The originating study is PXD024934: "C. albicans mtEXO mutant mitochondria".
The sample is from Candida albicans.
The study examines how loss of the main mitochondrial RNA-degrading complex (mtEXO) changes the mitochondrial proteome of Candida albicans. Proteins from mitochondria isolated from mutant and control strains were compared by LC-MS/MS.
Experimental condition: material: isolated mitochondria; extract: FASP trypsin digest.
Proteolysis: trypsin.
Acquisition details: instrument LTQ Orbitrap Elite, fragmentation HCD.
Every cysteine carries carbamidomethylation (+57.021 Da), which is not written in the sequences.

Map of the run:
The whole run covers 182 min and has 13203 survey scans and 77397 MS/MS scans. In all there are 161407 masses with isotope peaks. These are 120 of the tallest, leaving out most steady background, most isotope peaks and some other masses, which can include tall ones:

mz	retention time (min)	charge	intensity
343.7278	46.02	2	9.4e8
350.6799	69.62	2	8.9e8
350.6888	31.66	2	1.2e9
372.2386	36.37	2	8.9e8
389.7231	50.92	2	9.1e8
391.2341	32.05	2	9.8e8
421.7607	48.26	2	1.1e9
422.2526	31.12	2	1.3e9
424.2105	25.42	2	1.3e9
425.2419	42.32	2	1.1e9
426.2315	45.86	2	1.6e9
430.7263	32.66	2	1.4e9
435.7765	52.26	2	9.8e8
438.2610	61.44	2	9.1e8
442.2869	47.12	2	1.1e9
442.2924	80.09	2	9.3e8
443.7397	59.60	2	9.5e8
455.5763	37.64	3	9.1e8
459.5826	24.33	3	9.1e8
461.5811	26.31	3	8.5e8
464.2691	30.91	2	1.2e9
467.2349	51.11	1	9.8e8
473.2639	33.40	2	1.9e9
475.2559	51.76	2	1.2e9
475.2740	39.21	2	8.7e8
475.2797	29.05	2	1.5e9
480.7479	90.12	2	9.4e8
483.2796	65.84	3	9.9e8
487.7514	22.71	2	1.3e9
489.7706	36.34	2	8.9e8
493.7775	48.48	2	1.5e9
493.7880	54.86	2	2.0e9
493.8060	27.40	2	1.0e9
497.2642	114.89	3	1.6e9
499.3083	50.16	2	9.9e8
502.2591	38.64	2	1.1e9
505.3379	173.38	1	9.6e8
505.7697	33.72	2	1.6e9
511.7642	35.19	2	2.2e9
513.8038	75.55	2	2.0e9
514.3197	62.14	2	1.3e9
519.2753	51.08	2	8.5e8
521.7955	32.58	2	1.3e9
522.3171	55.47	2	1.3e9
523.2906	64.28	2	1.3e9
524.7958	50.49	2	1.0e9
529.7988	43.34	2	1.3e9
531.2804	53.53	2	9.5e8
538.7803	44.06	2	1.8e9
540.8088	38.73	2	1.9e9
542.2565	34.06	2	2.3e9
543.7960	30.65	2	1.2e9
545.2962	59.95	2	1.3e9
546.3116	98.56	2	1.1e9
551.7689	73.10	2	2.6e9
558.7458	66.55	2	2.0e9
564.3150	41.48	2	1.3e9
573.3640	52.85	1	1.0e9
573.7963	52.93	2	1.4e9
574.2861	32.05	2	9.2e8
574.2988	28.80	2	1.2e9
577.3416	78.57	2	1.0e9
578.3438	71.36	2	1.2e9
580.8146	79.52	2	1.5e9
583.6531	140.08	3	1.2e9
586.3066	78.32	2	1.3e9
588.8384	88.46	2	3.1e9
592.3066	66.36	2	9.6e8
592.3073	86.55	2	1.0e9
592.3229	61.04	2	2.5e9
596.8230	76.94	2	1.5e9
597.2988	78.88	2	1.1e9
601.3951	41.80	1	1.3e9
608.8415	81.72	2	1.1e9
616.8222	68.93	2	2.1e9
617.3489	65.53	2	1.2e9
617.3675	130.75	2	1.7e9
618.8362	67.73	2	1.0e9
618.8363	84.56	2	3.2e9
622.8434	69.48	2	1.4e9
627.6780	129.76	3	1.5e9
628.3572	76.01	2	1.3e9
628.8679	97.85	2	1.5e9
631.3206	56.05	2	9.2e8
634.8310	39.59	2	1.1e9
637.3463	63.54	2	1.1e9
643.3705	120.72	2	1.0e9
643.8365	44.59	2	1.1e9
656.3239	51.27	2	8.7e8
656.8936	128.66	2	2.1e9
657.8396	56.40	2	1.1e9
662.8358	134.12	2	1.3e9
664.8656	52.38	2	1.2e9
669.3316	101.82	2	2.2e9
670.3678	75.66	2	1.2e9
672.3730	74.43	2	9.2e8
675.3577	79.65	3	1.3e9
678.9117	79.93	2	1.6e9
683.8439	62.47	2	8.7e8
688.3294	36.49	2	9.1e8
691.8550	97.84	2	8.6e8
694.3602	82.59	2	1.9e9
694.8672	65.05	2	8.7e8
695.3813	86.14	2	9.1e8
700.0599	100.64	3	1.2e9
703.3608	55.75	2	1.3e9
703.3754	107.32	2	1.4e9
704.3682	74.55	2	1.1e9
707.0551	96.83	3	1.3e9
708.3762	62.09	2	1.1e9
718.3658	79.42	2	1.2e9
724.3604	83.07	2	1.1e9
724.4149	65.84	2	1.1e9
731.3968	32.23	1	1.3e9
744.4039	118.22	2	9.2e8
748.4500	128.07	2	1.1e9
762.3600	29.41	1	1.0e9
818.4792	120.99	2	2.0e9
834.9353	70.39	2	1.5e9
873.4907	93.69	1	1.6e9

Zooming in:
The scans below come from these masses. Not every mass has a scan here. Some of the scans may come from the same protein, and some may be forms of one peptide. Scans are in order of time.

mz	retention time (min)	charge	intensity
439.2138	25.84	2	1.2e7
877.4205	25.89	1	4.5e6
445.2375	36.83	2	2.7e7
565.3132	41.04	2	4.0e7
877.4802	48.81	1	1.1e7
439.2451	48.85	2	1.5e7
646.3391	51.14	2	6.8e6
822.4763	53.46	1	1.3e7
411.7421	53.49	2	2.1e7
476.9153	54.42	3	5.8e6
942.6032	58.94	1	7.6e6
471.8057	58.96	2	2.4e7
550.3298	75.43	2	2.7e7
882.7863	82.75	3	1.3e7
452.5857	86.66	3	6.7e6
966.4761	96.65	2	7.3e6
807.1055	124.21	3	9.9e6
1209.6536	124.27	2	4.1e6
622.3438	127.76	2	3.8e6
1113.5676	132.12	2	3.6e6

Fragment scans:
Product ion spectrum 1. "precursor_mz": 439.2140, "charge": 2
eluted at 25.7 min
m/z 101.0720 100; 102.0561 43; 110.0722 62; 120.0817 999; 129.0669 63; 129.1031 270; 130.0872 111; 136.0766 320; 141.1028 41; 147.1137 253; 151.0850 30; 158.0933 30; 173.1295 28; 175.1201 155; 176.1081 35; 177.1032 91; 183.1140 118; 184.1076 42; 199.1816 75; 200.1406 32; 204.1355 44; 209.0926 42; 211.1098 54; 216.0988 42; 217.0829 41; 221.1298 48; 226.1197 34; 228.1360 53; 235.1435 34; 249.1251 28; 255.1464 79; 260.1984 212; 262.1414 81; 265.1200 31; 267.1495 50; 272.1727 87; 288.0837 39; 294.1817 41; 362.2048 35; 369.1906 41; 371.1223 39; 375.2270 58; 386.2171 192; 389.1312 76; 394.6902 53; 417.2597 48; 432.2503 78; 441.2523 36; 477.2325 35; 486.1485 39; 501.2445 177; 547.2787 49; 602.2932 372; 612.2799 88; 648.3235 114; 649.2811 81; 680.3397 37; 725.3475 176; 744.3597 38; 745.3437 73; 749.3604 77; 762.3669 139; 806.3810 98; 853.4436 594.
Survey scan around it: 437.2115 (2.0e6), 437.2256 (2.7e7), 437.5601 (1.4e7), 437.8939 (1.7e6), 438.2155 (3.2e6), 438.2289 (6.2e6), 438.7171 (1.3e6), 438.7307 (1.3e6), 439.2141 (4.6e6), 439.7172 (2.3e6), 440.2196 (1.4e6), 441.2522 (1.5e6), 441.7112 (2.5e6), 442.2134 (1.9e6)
Sequence: AGFTDNPR
Confidence: 99%
From: Lmo1p (LMO1, A0A1D8PR98)
Labelled peaks: 175.1201 -> y1 | 272.1727 -> y2 | 386.2171 -> y3 | 501.2445 -> y4 | 602.2932 -> y5 | 749.3604 -> y6 | 806.3810 -> y7 | 129.0669 -> b2 | 158.0933 -> y1-NH3 | 255.1464 -> y2-NH3 | 369.1906 -> y3-NH3 | 394.6902 -> y7-H2O^2 | 101.0720 -> a2 | 120.0817 -> imm F

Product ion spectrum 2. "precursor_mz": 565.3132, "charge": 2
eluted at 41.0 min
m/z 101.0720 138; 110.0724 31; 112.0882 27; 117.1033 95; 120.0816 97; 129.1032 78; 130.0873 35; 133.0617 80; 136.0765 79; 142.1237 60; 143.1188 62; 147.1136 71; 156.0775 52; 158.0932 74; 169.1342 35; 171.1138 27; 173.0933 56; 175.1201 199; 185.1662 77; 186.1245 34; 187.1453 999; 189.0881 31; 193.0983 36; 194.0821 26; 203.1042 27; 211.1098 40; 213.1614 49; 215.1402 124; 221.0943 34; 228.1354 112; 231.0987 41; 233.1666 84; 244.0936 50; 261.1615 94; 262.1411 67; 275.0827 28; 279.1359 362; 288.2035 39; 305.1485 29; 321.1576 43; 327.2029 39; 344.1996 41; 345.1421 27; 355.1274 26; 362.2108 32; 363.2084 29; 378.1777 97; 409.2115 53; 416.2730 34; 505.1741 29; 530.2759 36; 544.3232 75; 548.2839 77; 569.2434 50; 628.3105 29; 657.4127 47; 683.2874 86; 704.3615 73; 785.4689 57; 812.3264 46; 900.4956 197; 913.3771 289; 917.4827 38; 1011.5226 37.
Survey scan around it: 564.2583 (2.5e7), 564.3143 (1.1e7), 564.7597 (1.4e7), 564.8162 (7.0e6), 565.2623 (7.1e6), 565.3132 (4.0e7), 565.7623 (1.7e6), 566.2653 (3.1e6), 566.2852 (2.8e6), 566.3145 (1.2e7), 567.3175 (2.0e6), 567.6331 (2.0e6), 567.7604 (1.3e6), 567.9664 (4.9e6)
Sequence: IVNVGGATGVDK
Confidence: 90%
From: Lmo1p (LMO1, A0A1D8PR98)
Labelled peaks: 147.1136 -> y1 | 262.1411 -> y2 | 704.3615 -> y8 | 917.4827 -> y10 | 213.1614 -> b2 | 327.2029 -> b3 | 129.1032 -> y1-H2O | 130.0873 -> y1-NH3 | 185.1662 -> a2
Likely co-fragmented peptide: VQDQIQQLR, charge 2, m/z 564.31; its peaks: 175.1201 -> y1 | 228.1354 -> b2 | 288.2035 -> y2 | 544.3232 -> y4 | 657.4127 -> y5 | 785.4689 -> y6 | 900.4956 -> y7

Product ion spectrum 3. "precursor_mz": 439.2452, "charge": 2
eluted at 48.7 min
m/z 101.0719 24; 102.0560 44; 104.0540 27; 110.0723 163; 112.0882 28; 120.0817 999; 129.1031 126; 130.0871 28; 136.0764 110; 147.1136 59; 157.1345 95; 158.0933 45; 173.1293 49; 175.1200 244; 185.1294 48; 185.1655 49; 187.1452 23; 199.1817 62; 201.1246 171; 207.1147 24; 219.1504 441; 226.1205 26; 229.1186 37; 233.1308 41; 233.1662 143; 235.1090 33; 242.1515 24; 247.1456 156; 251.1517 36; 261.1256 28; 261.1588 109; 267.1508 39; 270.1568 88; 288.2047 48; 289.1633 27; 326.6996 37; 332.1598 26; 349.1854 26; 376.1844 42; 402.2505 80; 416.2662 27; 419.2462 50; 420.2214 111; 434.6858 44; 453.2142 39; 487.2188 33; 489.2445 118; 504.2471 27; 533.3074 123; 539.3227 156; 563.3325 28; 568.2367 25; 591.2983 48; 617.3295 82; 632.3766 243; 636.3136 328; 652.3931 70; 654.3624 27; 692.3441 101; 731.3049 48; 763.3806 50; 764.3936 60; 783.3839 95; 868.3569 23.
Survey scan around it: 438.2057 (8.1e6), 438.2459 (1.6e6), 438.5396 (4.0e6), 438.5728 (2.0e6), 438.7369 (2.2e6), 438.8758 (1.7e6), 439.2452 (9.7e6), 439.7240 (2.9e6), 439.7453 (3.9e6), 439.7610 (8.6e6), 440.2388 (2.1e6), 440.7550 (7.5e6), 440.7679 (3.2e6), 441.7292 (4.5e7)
Sequence: LFLQDNK
Confidence: 99%
From: Lmo1p (LMO1, A0A1D8PR98)
Labelled peaks: 147.1136 -> y1 | 376.1844 -> y3 | 504.2471 -> y4 | 764.3936 -> y6 | 261.1588 -> b2 | 617.3295 -> b5 | 129.1031 -> y1-H2O | 130.0871 -> y1-NH3 | 487.2188 -> y4-NH3 | 233.1662 -> a2 | 101.0719 -> imm Q | 120.0817 -> imm F
Likely co-fragmented peptide: FVVIASSR, charge 2, m/z 439.76; its peaks: 175.1200 -> y1 | 247.1456 -> b2 | 349.1854 -> y3 | 420.2214 -> y4 | 533.3074 -> y5 | 632.3766 -> y6

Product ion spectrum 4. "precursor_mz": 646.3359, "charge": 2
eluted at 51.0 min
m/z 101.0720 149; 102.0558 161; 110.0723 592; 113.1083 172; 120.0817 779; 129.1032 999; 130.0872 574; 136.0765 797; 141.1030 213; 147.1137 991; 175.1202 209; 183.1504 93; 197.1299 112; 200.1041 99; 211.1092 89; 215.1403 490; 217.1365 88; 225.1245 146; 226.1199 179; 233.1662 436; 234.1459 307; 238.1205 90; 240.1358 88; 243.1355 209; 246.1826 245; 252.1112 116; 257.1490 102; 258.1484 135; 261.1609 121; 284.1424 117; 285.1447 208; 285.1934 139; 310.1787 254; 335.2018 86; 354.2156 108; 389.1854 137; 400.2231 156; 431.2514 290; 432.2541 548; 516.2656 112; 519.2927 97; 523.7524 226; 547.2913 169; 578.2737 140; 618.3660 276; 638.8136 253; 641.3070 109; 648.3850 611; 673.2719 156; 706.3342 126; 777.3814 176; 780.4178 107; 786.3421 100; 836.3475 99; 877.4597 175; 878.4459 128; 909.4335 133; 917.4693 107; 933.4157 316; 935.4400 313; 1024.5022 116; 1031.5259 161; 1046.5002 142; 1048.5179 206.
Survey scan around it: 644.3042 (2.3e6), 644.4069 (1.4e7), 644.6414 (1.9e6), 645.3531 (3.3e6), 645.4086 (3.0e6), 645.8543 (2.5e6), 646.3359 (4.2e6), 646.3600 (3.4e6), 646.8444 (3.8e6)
Sequence: FINHEYEIVK
Confidence: 90%
From: Mediator of RNA polymerase II transcription subunit 1 (MED1, Q5AHH0)
Labelled peaks: 147.1137 -> y1 | 246.1826 -> y2 | 780.4178 -> y6 | 917.4693 -> y7 | 1031.5259 -> y8 | 516.2656 -> y8^2 | 261.1609 -> b2 | 641.3070 -> b5 | 933.4157 -> b7 | 1046.5002 -> b8 | 523.7524 -> b8^2 | 129.1032 -> y1-H2O | 130.0872 -> y1-NH3 | 233.1662 -> a2 | 102.0558 -> imm E | 110.0723 -> imm H | 120.0817 -> imm F | 136.0765 -> imm Y

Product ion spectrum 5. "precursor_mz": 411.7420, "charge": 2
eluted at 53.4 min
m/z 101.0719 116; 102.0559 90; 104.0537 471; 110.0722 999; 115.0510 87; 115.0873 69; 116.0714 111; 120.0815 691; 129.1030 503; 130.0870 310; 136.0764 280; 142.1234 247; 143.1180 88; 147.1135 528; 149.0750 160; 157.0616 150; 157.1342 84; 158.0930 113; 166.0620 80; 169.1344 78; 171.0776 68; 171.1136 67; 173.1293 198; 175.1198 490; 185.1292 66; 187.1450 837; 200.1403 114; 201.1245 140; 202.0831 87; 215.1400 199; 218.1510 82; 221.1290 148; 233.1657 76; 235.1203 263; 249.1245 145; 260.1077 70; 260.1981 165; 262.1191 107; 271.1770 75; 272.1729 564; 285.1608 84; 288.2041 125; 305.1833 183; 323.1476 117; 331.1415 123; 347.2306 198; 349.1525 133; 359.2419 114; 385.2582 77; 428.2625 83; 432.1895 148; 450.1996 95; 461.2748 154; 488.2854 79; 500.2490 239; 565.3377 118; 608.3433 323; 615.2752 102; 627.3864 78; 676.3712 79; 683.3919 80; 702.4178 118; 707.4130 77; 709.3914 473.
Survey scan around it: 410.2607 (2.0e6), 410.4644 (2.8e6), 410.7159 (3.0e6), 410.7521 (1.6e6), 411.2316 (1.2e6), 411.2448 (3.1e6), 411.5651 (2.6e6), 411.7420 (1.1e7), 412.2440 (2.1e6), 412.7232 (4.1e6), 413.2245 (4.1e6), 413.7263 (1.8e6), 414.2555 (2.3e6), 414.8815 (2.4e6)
Sequence: ITFNSIK
Confidence: 99%
From: Lmo1p (LMO1, A0A1D8PR98)
Labelled peaks: 147.1135 -> y1 | 260.1981 -> y2 | 347.2306 -> y3 | 461.2748 -> y4 | 608.3433 -> y5 | 709.3914 -> y6 | 215.1400 -> b2 | 676.3712 -> b6 | 129.1030 -> y1-H2O | 130.0870 -> y1-NH3 | 187.1450 -> a2 | 331.1415 -> internal FNS-H2O | 349.1525 -> internal FNS | 450.1996 -> internal TFNS | 120.0815 -> imm F

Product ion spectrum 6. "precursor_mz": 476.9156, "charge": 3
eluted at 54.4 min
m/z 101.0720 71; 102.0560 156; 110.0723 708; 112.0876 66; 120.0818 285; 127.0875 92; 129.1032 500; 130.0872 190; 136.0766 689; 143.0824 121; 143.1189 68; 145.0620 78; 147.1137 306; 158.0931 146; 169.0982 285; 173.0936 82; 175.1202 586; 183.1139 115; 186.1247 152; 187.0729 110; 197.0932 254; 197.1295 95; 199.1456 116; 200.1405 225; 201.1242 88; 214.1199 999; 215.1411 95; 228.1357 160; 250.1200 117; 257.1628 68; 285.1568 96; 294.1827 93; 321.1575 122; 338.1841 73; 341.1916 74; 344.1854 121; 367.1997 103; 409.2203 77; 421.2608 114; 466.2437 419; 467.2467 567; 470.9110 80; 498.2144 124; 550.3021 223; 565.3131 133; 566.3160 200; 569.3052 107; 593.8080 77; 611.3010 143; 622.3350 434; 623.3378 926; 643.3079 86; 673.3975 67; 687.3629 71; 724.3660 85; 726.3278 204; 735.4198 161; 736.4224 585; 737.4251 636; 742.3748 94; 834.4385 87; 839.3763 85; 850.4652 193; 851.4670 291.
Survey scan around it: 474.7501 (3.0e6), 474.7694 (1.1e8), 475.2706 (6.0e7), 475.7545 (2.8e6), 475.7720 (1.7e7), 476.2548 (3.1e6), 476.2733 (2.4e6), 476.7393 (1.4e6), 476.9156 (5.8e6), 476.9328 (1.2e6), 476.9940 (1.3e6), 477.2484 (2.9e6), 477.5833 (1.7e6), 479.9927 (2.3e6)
Sequence: ELDREVHEFVR
Confidence: 99%
From: Lmo1p (LMO1, A0A1D8PR98)
Labelled peaks: 175.1202 -> y1 | 421.2608 -> y3 | 550.3021 -> y4 | 687.3629 -> y5 | 344.1854 -> y5^2 | 593.8080 -> y9^2 | 643.3079 -> b5 | 742.3748 -> b6 | 158.0931 -> y1-NH3 | 257.1628 -> y2-NH3 | 724.3660 -> b6-H2O | 102.0560 -> a1 | 215.1411 -> a2 | 470.9110 -> p-H2O^3 | 110.0723 -> imm H | 112.0876 -> imm R-NH3 | 120.0818 -> imm F

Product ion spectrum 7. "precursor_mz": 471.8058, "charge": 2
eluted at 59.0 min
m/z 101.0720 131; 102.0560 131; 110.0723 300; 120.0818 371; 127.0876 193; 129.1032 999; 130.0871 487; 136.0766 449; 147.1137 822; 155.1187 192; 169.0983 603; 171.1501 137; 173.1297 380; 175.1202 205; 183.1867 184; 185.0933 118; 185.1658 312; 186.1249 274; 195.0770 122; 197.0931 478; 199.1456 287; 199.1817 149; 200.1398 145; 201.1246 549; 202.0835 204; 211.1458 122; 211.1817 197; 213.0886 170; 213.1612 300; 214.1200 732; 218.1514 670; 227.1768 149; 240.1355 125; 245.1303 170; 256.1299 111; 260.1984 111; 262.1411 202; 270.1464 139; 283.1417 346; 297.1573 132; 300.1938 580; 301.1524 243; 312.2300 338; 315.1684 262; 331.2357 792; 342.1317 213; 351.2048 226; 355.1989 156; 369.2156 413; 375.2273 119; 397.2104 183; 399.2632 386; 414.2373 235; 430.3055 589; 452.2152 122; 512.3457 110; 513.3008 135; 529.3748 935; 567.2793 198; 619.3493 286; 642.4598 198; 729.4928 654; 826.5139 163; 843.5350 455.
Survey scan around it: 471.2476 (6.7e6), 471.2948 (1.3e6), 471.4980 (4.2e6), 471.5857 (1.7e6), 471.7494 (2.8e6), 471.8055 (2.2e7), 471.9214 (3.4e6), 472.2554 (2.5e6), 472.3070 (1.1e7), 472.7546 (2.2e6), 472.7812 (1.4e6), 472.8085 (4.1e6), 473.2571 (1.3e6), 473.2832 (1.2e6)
Sequence: VNSIVVLAK
Confidence: 99%
From: Lmo1p (LMO1, A0A1D8PR98)
Labelled peaks: 147.1137 -> y1 | 218.1514 -> y2 | 331.2357 -> y3 | 430.3055 -> y4 | 529.3748 -> y5 | 642.4598 -> y6 | 729.4928 -> y7 | 843.5350 -> y8 | 214.1200 -> b2 | 301.1524 -> b3 | 414.2373 -> b4 | 513.3008 -> b5 | 129.1032 -> y1-H2O | 130.0871 -> y1-NH3 | 200.1398 -> y2-H2O | 201.1246 -> y2-NH3 | 512.3457 -> y5-NH3 | 826.5139 -> y8-NH3 | 197.0931 -> b2-NH3 | 283.1417 -> b3-H2O | 397.2104 -> b4-NH3 | 186.1249 -> a2 | 171.1501 -> internal VV-CO | 185.1658 -> internal IV-CO | 199.1456 -> internal VV | 202.0835 -> internal NS | 213.1612 -> internal IV | 297.1573 -> internal NSI-H2O | 300.1938 -> internal SIV | 312.2300 -> internal IVV | 315.1684 -> internal NSI | 399.2632 -> internal SIVV

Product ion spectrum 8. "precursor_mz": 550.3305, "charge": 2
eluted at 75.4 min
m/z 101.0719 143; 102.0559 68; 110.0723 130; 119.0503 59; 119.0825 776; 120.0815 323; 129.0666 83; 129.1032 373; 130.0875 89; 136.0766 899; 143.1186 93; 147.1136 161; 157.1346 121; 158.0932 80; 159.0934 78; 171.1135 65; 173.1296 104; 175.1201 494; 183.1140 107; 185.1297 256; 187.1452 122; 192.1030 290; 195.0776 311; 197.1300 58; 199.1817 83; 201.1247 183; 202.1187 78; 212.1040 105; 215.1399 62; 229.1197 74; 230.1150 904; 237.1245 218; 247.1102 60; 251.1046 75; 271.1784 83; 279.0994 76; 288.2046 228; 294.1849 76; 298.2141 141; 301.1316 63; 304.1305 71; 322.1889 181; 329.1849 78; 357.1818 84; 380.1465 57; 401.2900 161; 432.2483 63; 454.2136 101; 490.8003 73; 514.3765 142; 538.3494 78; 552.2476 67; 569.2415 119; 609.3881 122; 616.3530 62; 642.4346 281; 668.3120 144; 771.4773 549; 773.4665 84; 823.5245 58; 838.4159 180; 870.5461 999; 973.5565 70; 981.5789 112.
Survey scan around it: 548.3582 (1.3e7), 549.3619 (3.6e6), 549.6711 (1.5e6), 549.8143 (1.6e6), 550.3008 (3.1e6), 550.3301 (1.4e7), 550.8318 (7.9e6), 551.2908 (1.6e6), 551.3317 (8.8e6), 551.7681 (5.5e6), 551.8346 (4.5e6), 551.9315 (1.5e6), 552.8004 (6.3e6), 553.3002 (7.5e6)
Sequence: TQVEQILLR
Confidence: 99%
From: Mediator of RNA polymerase II transcription subunit 1 (MED1, Q5AHH0)
Labelled peaks: 175.1201 -> y1 | 288.2046 -> y2 | 401.2900 -> y3 | 514.3765 -> y4 | 642.4346 -> y5 | 771.4773 -> y6 | 870.5461 -> y7 | 230.1150 -> b2 | 329.1849 -> b3 | 158.0932 -> y1-NH3 | 271.1784 -> y2-NH3 | 981.5789 -> y8-NH3 | 490.8003 -> y8-H2O^2 | 212.1040 -> b2-H2O | 202.1187 -> a2 | 357.1818 -> internal QVE | 101.0719 -> imm Q | 102.0559 -> imm E

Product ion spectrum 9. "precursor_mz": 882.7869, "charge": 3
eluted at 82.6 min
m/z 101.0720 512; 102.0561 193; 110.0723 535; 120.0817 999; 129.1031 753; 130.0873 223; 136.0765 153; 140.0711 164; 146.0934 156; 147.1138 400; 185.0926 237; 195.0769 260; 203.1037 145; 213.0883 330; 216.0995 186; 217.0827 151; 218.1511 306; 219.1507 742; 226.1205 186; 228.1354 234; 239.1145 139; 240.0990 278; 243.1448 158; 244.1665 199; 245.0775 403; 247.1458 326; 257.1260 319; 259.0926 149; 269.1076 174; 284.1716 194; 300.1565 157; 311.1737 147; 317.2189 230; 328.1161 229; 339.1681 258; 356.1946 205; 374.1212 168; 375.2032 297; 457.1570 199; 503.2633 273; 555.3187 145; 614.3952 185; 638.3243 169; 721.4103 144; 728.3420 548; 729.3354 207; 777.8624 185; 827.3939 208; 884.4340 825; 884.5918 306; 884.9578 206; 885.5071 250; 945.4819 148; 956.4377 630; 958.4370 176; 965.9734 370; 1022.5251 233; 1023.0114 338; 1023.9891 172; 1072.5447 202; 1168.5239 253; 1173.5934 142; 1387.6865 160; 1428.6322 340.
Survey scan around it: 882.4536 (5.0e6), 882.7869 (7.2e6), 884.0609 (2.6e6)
Sequence: no peptide assigned

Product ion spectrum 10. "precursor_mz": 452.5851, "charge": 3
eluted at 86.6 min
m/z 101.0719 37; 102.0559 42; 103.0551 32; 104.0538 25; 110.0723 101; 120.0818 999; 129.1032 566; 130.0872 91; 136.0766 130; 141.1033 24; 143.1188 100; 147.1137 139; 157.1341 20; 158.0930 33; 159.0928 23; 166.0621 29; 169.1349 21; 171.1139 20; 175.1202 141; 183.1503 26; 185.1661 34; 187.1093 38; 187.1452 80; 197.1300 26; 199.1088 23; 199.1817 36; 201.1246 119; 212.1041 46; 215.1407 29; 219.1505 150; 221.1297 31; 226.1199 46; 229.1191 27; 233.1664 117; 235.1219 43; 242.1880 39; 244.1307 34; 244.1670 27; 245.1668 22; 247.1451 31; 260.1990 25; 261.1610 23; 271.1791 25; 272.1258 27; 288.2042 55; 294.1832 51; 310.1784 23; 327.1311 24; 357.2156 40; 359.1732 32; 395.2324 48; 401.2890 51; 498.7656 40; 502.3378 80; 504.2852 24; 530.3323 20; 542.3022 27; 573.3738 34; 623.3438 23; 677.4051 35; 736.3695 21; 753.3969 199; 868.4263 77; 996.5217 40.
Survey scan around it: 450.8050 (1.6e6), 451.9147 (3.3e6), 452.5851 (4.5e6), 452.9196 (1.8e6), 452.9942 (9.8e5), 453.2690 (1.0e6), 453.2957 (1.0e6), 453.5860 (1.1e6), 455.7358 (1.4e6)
Sequence: VFLKDPNFTFK
Confidence: 99%
From: Lmo1p (LMO1, A0A1D8PR98)
Labelled peaks: 147.1137 -> y1 | 294.1832 -> y2 | 395.2324 -> y3 | 542.3022 -> y4 | 753.3969 -> y6 | 868.4263 -> y7 | 996.5217 -> y8 | 498.7656 -> y8^2 | 247.1451 -> b2 | 129.1032 -> y1-H2O | 130.0872 -> y1-NH3 | 736.3695 -> y6-NH3 | 219.1505 -> a2 | 212.1041 -> internal PN | 233.1664 -> internal FL-CO | 242.1880 -> internal LK | 244.1307 -> internal KD | 261.1610 -> internal FL | 327.1311 -> internal DPN | 357.2156 -> internal LKD | 359.1732 -> internal PNF | 504.2852 -> internal FLKD | 120.0818 -> imm F

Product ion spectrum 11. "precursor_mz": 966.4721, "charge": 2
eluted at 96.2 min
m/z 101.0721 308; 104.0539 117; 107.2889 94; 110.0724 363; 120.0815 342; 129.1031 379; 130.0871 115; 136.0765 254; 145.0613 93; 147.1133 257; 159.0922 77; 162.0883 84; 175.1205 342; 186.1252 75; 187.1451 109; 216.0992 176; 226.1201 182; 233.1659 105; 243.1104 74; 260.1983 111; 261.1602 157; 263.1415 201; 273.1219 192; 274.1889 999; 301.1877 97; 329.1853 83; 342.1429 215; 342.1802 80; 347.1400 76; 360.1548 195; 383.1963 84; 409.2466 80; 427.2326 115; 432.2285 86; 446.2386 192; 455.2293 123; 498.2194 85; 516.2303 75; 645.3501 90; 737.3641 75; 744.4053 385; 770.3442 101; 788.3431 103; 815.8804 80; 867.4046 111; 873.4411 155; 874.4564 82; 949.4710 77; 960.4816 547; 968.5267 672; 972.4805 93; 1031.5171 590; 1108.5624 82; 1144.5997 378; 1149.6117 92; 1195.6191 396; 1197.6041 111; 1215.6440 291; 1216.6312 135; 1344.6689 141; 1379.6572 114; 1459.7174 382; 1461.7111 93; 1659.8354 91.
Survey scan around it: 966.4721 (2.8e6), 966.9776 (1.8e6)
Sequence: SGQSIDEALASEGGAIGDVR
Confidence: 99%
From: Lmo1p (LMO1, A0A1D8PR98)
Labelled peaks: 175.1205 -> y1 | 274.1889 -> y2 | 446.2386 -> y4 | 744.4053 -> y8 | 873.4411 -> y9 | 960.4816 -> y10 | 1031.5171 -> y11 | 1144.5997 -> y12 | 1215.6440 -> y13 | 1344.6689 -> y14 | 1459.7174 -> y15 | 1659.8354 -> y17 | 145.0613 -> b2 | 273.1219 -> b3 | 360.1548 -> b4 | 788.3431 -> b8 | 972.4805 -> b10 | 342.1429 -> b4-H2O | 455.2293 -> b5-H2O | 770.3442 -> b8-H2O | 216.0992 -> internal QS | 329.1853 -> internal QSI | 101.0721 -> imm Q

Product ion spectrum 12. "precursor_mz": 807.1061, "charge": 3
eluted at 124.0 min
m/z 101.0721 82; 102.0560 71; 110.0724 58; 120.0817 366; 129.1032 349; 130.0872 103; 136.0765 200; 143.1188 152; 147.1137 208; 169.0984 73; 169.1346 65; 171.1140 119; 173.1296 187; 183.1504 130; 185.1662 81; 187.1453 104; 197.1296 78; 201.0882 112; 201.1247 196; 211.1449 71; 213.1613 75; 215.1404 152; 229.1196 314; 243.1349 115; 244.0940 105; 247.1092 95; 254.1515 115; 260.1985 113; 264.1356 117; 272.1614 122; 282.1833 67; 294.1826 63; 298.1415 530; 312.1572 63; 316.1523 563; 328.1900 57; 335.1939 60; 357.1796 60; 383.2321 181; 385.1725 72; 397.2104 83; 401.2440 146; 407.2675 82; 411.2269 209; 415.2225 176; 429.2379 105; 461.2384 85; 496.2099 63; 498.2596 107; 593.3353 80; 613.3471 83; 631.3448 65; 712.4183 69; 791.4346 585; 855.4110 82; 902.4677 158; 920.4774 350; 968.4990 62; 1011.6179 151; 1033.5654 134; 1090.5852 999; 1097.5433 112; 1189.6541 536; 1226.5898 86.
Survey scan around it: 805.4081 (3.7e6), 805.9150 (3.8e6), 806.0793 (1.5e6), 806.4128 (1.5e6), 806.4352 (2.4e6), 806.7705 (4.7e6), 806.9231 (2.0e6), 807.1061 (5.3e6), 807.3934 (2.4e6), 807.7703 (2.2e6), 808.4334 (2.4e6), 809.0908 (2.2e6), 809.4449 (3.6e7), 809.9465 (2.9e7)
Sequence: QYLESEDNSIKVPVVEIVDIK as its M+2 isotope
Confidence: 45%
From: Lmo1p (LMO1, A0A1D8PR98), if the peptide is right
Labelled peaks: 147.1137 -> y1 | 260.1985 -> y2 | 1011.6179 -> y9 | 129.1032 -> y1-H2O | 130.0872 -> y1-NH3 | 101.0721 -> a1 | 264.1356 -> a2 | 102.0560 -> imm E | 136.0765 -> imm Y

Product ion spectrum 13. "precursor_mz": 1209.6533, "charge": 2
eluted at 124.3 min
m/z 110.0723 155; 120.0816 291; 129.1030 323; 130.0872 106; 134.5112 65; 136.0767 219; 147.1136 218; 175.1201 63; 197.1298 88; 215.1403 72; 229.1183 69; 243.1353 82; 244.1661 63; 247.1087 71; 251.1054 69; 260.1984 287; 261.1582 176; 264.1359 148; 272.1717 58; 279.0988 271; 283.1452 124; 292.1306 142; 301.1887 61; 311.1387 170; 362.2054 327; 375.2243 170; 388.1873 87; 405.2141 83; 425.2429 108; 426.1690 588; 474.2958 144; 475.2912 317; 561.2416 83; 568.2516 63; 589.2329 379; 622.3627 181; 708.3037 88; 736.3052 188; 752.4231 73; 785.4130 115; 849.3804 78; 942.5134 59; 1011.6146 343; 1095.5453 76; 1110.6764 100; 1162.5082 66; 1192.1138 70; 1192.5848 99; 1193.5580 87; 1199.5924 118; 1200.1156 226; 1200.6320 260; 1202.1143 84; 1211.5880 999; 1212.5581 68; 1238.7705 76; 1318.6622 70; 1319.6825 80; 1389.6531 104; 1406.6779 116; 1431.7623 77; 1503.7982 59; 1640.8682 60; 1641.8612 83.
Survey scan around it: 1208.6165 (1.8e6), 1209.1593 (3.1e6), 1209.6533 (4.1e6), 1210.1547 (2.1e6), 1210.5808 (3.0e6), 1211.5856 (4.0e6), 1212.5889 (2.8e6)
Sequence: QYLESEDNSIKVPVVEIVDIK as its M+1 isotope
Confidence: 99%
From: Lmo1p (LMO1, A0A1D8PR98)
Labelled peaks: 147.1136 -> y1 | 260.1984 -> y2 | 375.2243 -> y3 | 474.2958 -> y4 | 1011.6146 -> y9 | 1110.6764 -> y10 | 1238.7705 -> y11 | 942.5134 -> y17^2 | 292.1306 -> b2 | 405.2141 -> b3 | 1406.6779 -> b12 | 129.1030 -> y1-H2O | 130.0872 -> y1-NH3 | 388.1873 -> b3-NH3 | 1162.5082 -> b10-NH3 | 1389.6531 -> b12-NH3 | 264.1359 -> a2 | 1200.6320 -> p-NH3^2 | 425.2429 -> internal PVVE | 136.0767 -> imm Y

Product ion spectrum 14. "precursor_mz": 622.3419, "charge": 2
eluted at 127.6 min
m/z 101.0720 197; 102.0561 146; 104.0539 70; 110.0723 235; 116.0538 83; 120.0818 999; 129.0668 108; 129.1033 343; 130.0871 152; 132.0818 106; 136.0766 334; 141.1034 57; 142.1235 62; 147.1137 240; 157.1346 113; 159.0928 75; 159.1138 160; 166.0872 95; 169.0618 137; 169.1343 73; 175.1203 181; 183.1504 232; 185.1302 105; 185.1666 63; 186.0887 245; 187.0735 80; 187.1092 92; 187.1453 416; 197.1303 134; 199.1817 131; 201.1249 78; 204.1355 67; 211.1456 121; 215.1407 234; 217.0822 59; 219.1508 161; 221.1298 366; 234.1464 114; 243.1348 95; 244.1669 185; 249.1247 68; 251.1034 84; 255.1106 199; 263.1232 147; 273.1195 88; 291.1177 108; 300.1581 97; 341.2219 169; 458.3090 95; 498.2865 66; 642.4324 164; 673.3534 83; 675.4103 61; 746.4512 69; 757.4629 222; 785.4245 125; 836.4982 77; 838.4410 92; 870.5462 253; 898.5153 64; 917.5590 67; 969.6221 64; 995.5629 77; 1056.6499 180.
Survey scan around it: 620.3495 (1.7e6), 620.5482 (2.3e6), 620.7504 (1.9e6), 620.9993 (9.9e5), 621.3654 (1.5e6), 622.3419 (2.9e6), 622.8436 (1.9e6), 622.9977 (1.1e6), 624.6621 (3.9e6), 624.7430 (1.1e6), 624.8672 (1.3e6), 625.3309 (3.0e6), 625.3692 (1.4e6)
Sequence: TFPLYQFISK
Confidence: 99%
From: Lmo1p (LMO1, A0A1D8PR98)
Labelled peaks: 147.1137 -> y1 | 234.1464 -> y2 | 785.4245 -> y6 | 898.5153 -> y7 | 995.5629 -> y8 | 498.2865 -> y8^2 | 249.1247 -> b2 | 129.1033 -> y1-H2O | 130.0871 -> y1-NH3 | 221.1298 -> a2 | 101.0720 -> imm Q | 120.0818 -> imm F | 136.0766 -> imm Y

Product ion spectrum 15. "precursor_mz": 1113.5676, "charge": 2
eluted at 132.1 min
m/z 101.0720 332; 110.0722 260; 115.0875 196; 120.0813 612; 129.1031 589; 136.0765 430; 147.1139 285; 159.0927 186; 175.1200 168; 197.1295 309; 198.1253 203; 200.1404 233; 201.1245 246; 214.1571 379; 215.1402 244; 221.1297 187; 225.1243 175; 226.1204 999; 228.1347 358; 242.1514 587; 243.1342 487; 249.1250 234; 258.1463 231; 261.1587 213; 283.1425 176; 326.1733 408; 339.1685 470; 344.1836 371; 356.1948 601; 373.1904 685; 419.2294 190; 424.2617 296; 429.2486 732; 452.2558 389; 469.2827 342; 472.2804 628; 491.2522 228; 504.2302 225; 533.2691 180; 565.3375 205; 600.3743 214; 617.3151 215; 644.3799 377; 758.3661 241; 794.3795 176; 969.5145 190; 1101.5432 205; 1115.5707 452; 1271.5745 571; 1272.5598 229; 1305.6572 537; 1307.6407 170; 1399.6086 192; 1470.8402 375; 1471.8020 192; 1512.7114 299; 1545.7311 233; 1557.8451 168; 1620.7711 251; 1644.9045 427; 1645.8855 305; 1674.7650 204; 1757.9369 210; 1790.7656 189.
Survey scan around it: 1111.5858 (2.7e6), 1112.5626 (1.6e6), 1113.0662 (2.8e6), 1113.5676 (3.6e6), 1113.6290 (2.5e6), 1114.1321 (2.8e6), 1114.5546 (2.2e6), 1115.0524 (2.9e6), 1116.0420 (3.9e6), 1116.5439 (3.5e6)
Sequence: LETFIDSLGFNLDDSKPGQK as its M+2 isotope
Confidence: 90%
From: Mediator of RNA polymerase II transcription subunit 1 (MED1, Q5AHH0)
Labelled peaks: 147.1139 -> y1 | 429.2486 -> y4 | 644.3799 -> y6 | 1101.5432 -> y10 | 1305.6572 -> y12 | 1620.7711 -> y15 | 243.1342 -> b2 | 344.1836 -> b3 | 491.2522 -> b4 | 129.1031 -> y1-H2O | 258.1463 -> y2-NH3 | 969.5145 -> y9-H2O | 225.1243 -> b2-H2O | 326.1733 -> b3-H2O | 215.1402 -> a2 | 283.1425 -> internal PGQ | 101.0720 -> imm Q | 120.0813 -> imm F

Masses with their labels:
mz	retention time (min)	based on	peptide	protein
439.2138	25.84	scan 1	AGFTDNPR	LMO1
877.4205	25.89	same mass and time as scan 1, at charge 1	AGFTDNPR	LMO1
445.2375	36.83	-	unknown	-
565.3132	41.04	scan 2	IVNVGGATGVDK	LMO1
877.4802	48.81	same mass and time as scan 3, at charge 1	LFLQDNK	LMO1
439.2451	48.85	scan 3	LFLQDNK	LMO1
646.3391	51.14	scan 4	FINHEYEIVK	MED1
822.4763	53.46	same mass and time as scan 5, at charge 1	ITFNSIK	LMO1
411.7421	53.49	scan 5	ITFNSIK	LMO1
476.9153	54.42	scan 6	ELDREVHEFVR	LMO1
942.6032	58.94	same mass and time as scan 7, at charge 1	VNSIVVLAK	LMO1
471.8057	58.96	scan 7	VNSIVVLAK	LMO1
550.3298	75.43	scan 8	TQVEQILLR	MED1
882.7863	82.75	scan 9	unknown	-
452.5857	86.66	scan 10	VFLKDPNFTFK	LMO1
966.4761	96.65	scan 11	SGQSIDEALASEGGAIGDVR	LMO1
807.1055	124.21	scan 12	QYLESEDNSIKVPVVEIVDIK as its M+2 isotope (only a guess)	LMO1, if the peptide is right
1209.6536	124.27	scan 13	QYLESEDNSIKVPVVEIVDIK as its M+1 isotope	LMO1
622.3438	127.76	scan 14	TFPLYQFISK	LMO1
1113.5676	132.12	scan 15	LETFIDSLGFNLDDSKPGQK as its M+2 isotope	MED1

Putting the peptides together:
- Scans 1, 2, 3, 5, 6, 7, 10, 11, 13 and 14: 10 peptides of Lmo1p (LMO1, A0A1D8PR98). These scans cover residues 51-59, 146-159, 263-270, 287-297, 312-321, 391-410, 435-445 and 478-510 of its 614 residues. Scan 12 may belong here too.
- Scans 4, 8 and 15: 3 peptides of Mediator of RNA polymerase II transcription subunit 1 (MED1, Q5AHH0). These scans cover residues 38-57, 150-158 and 247-256 of its 618 residues.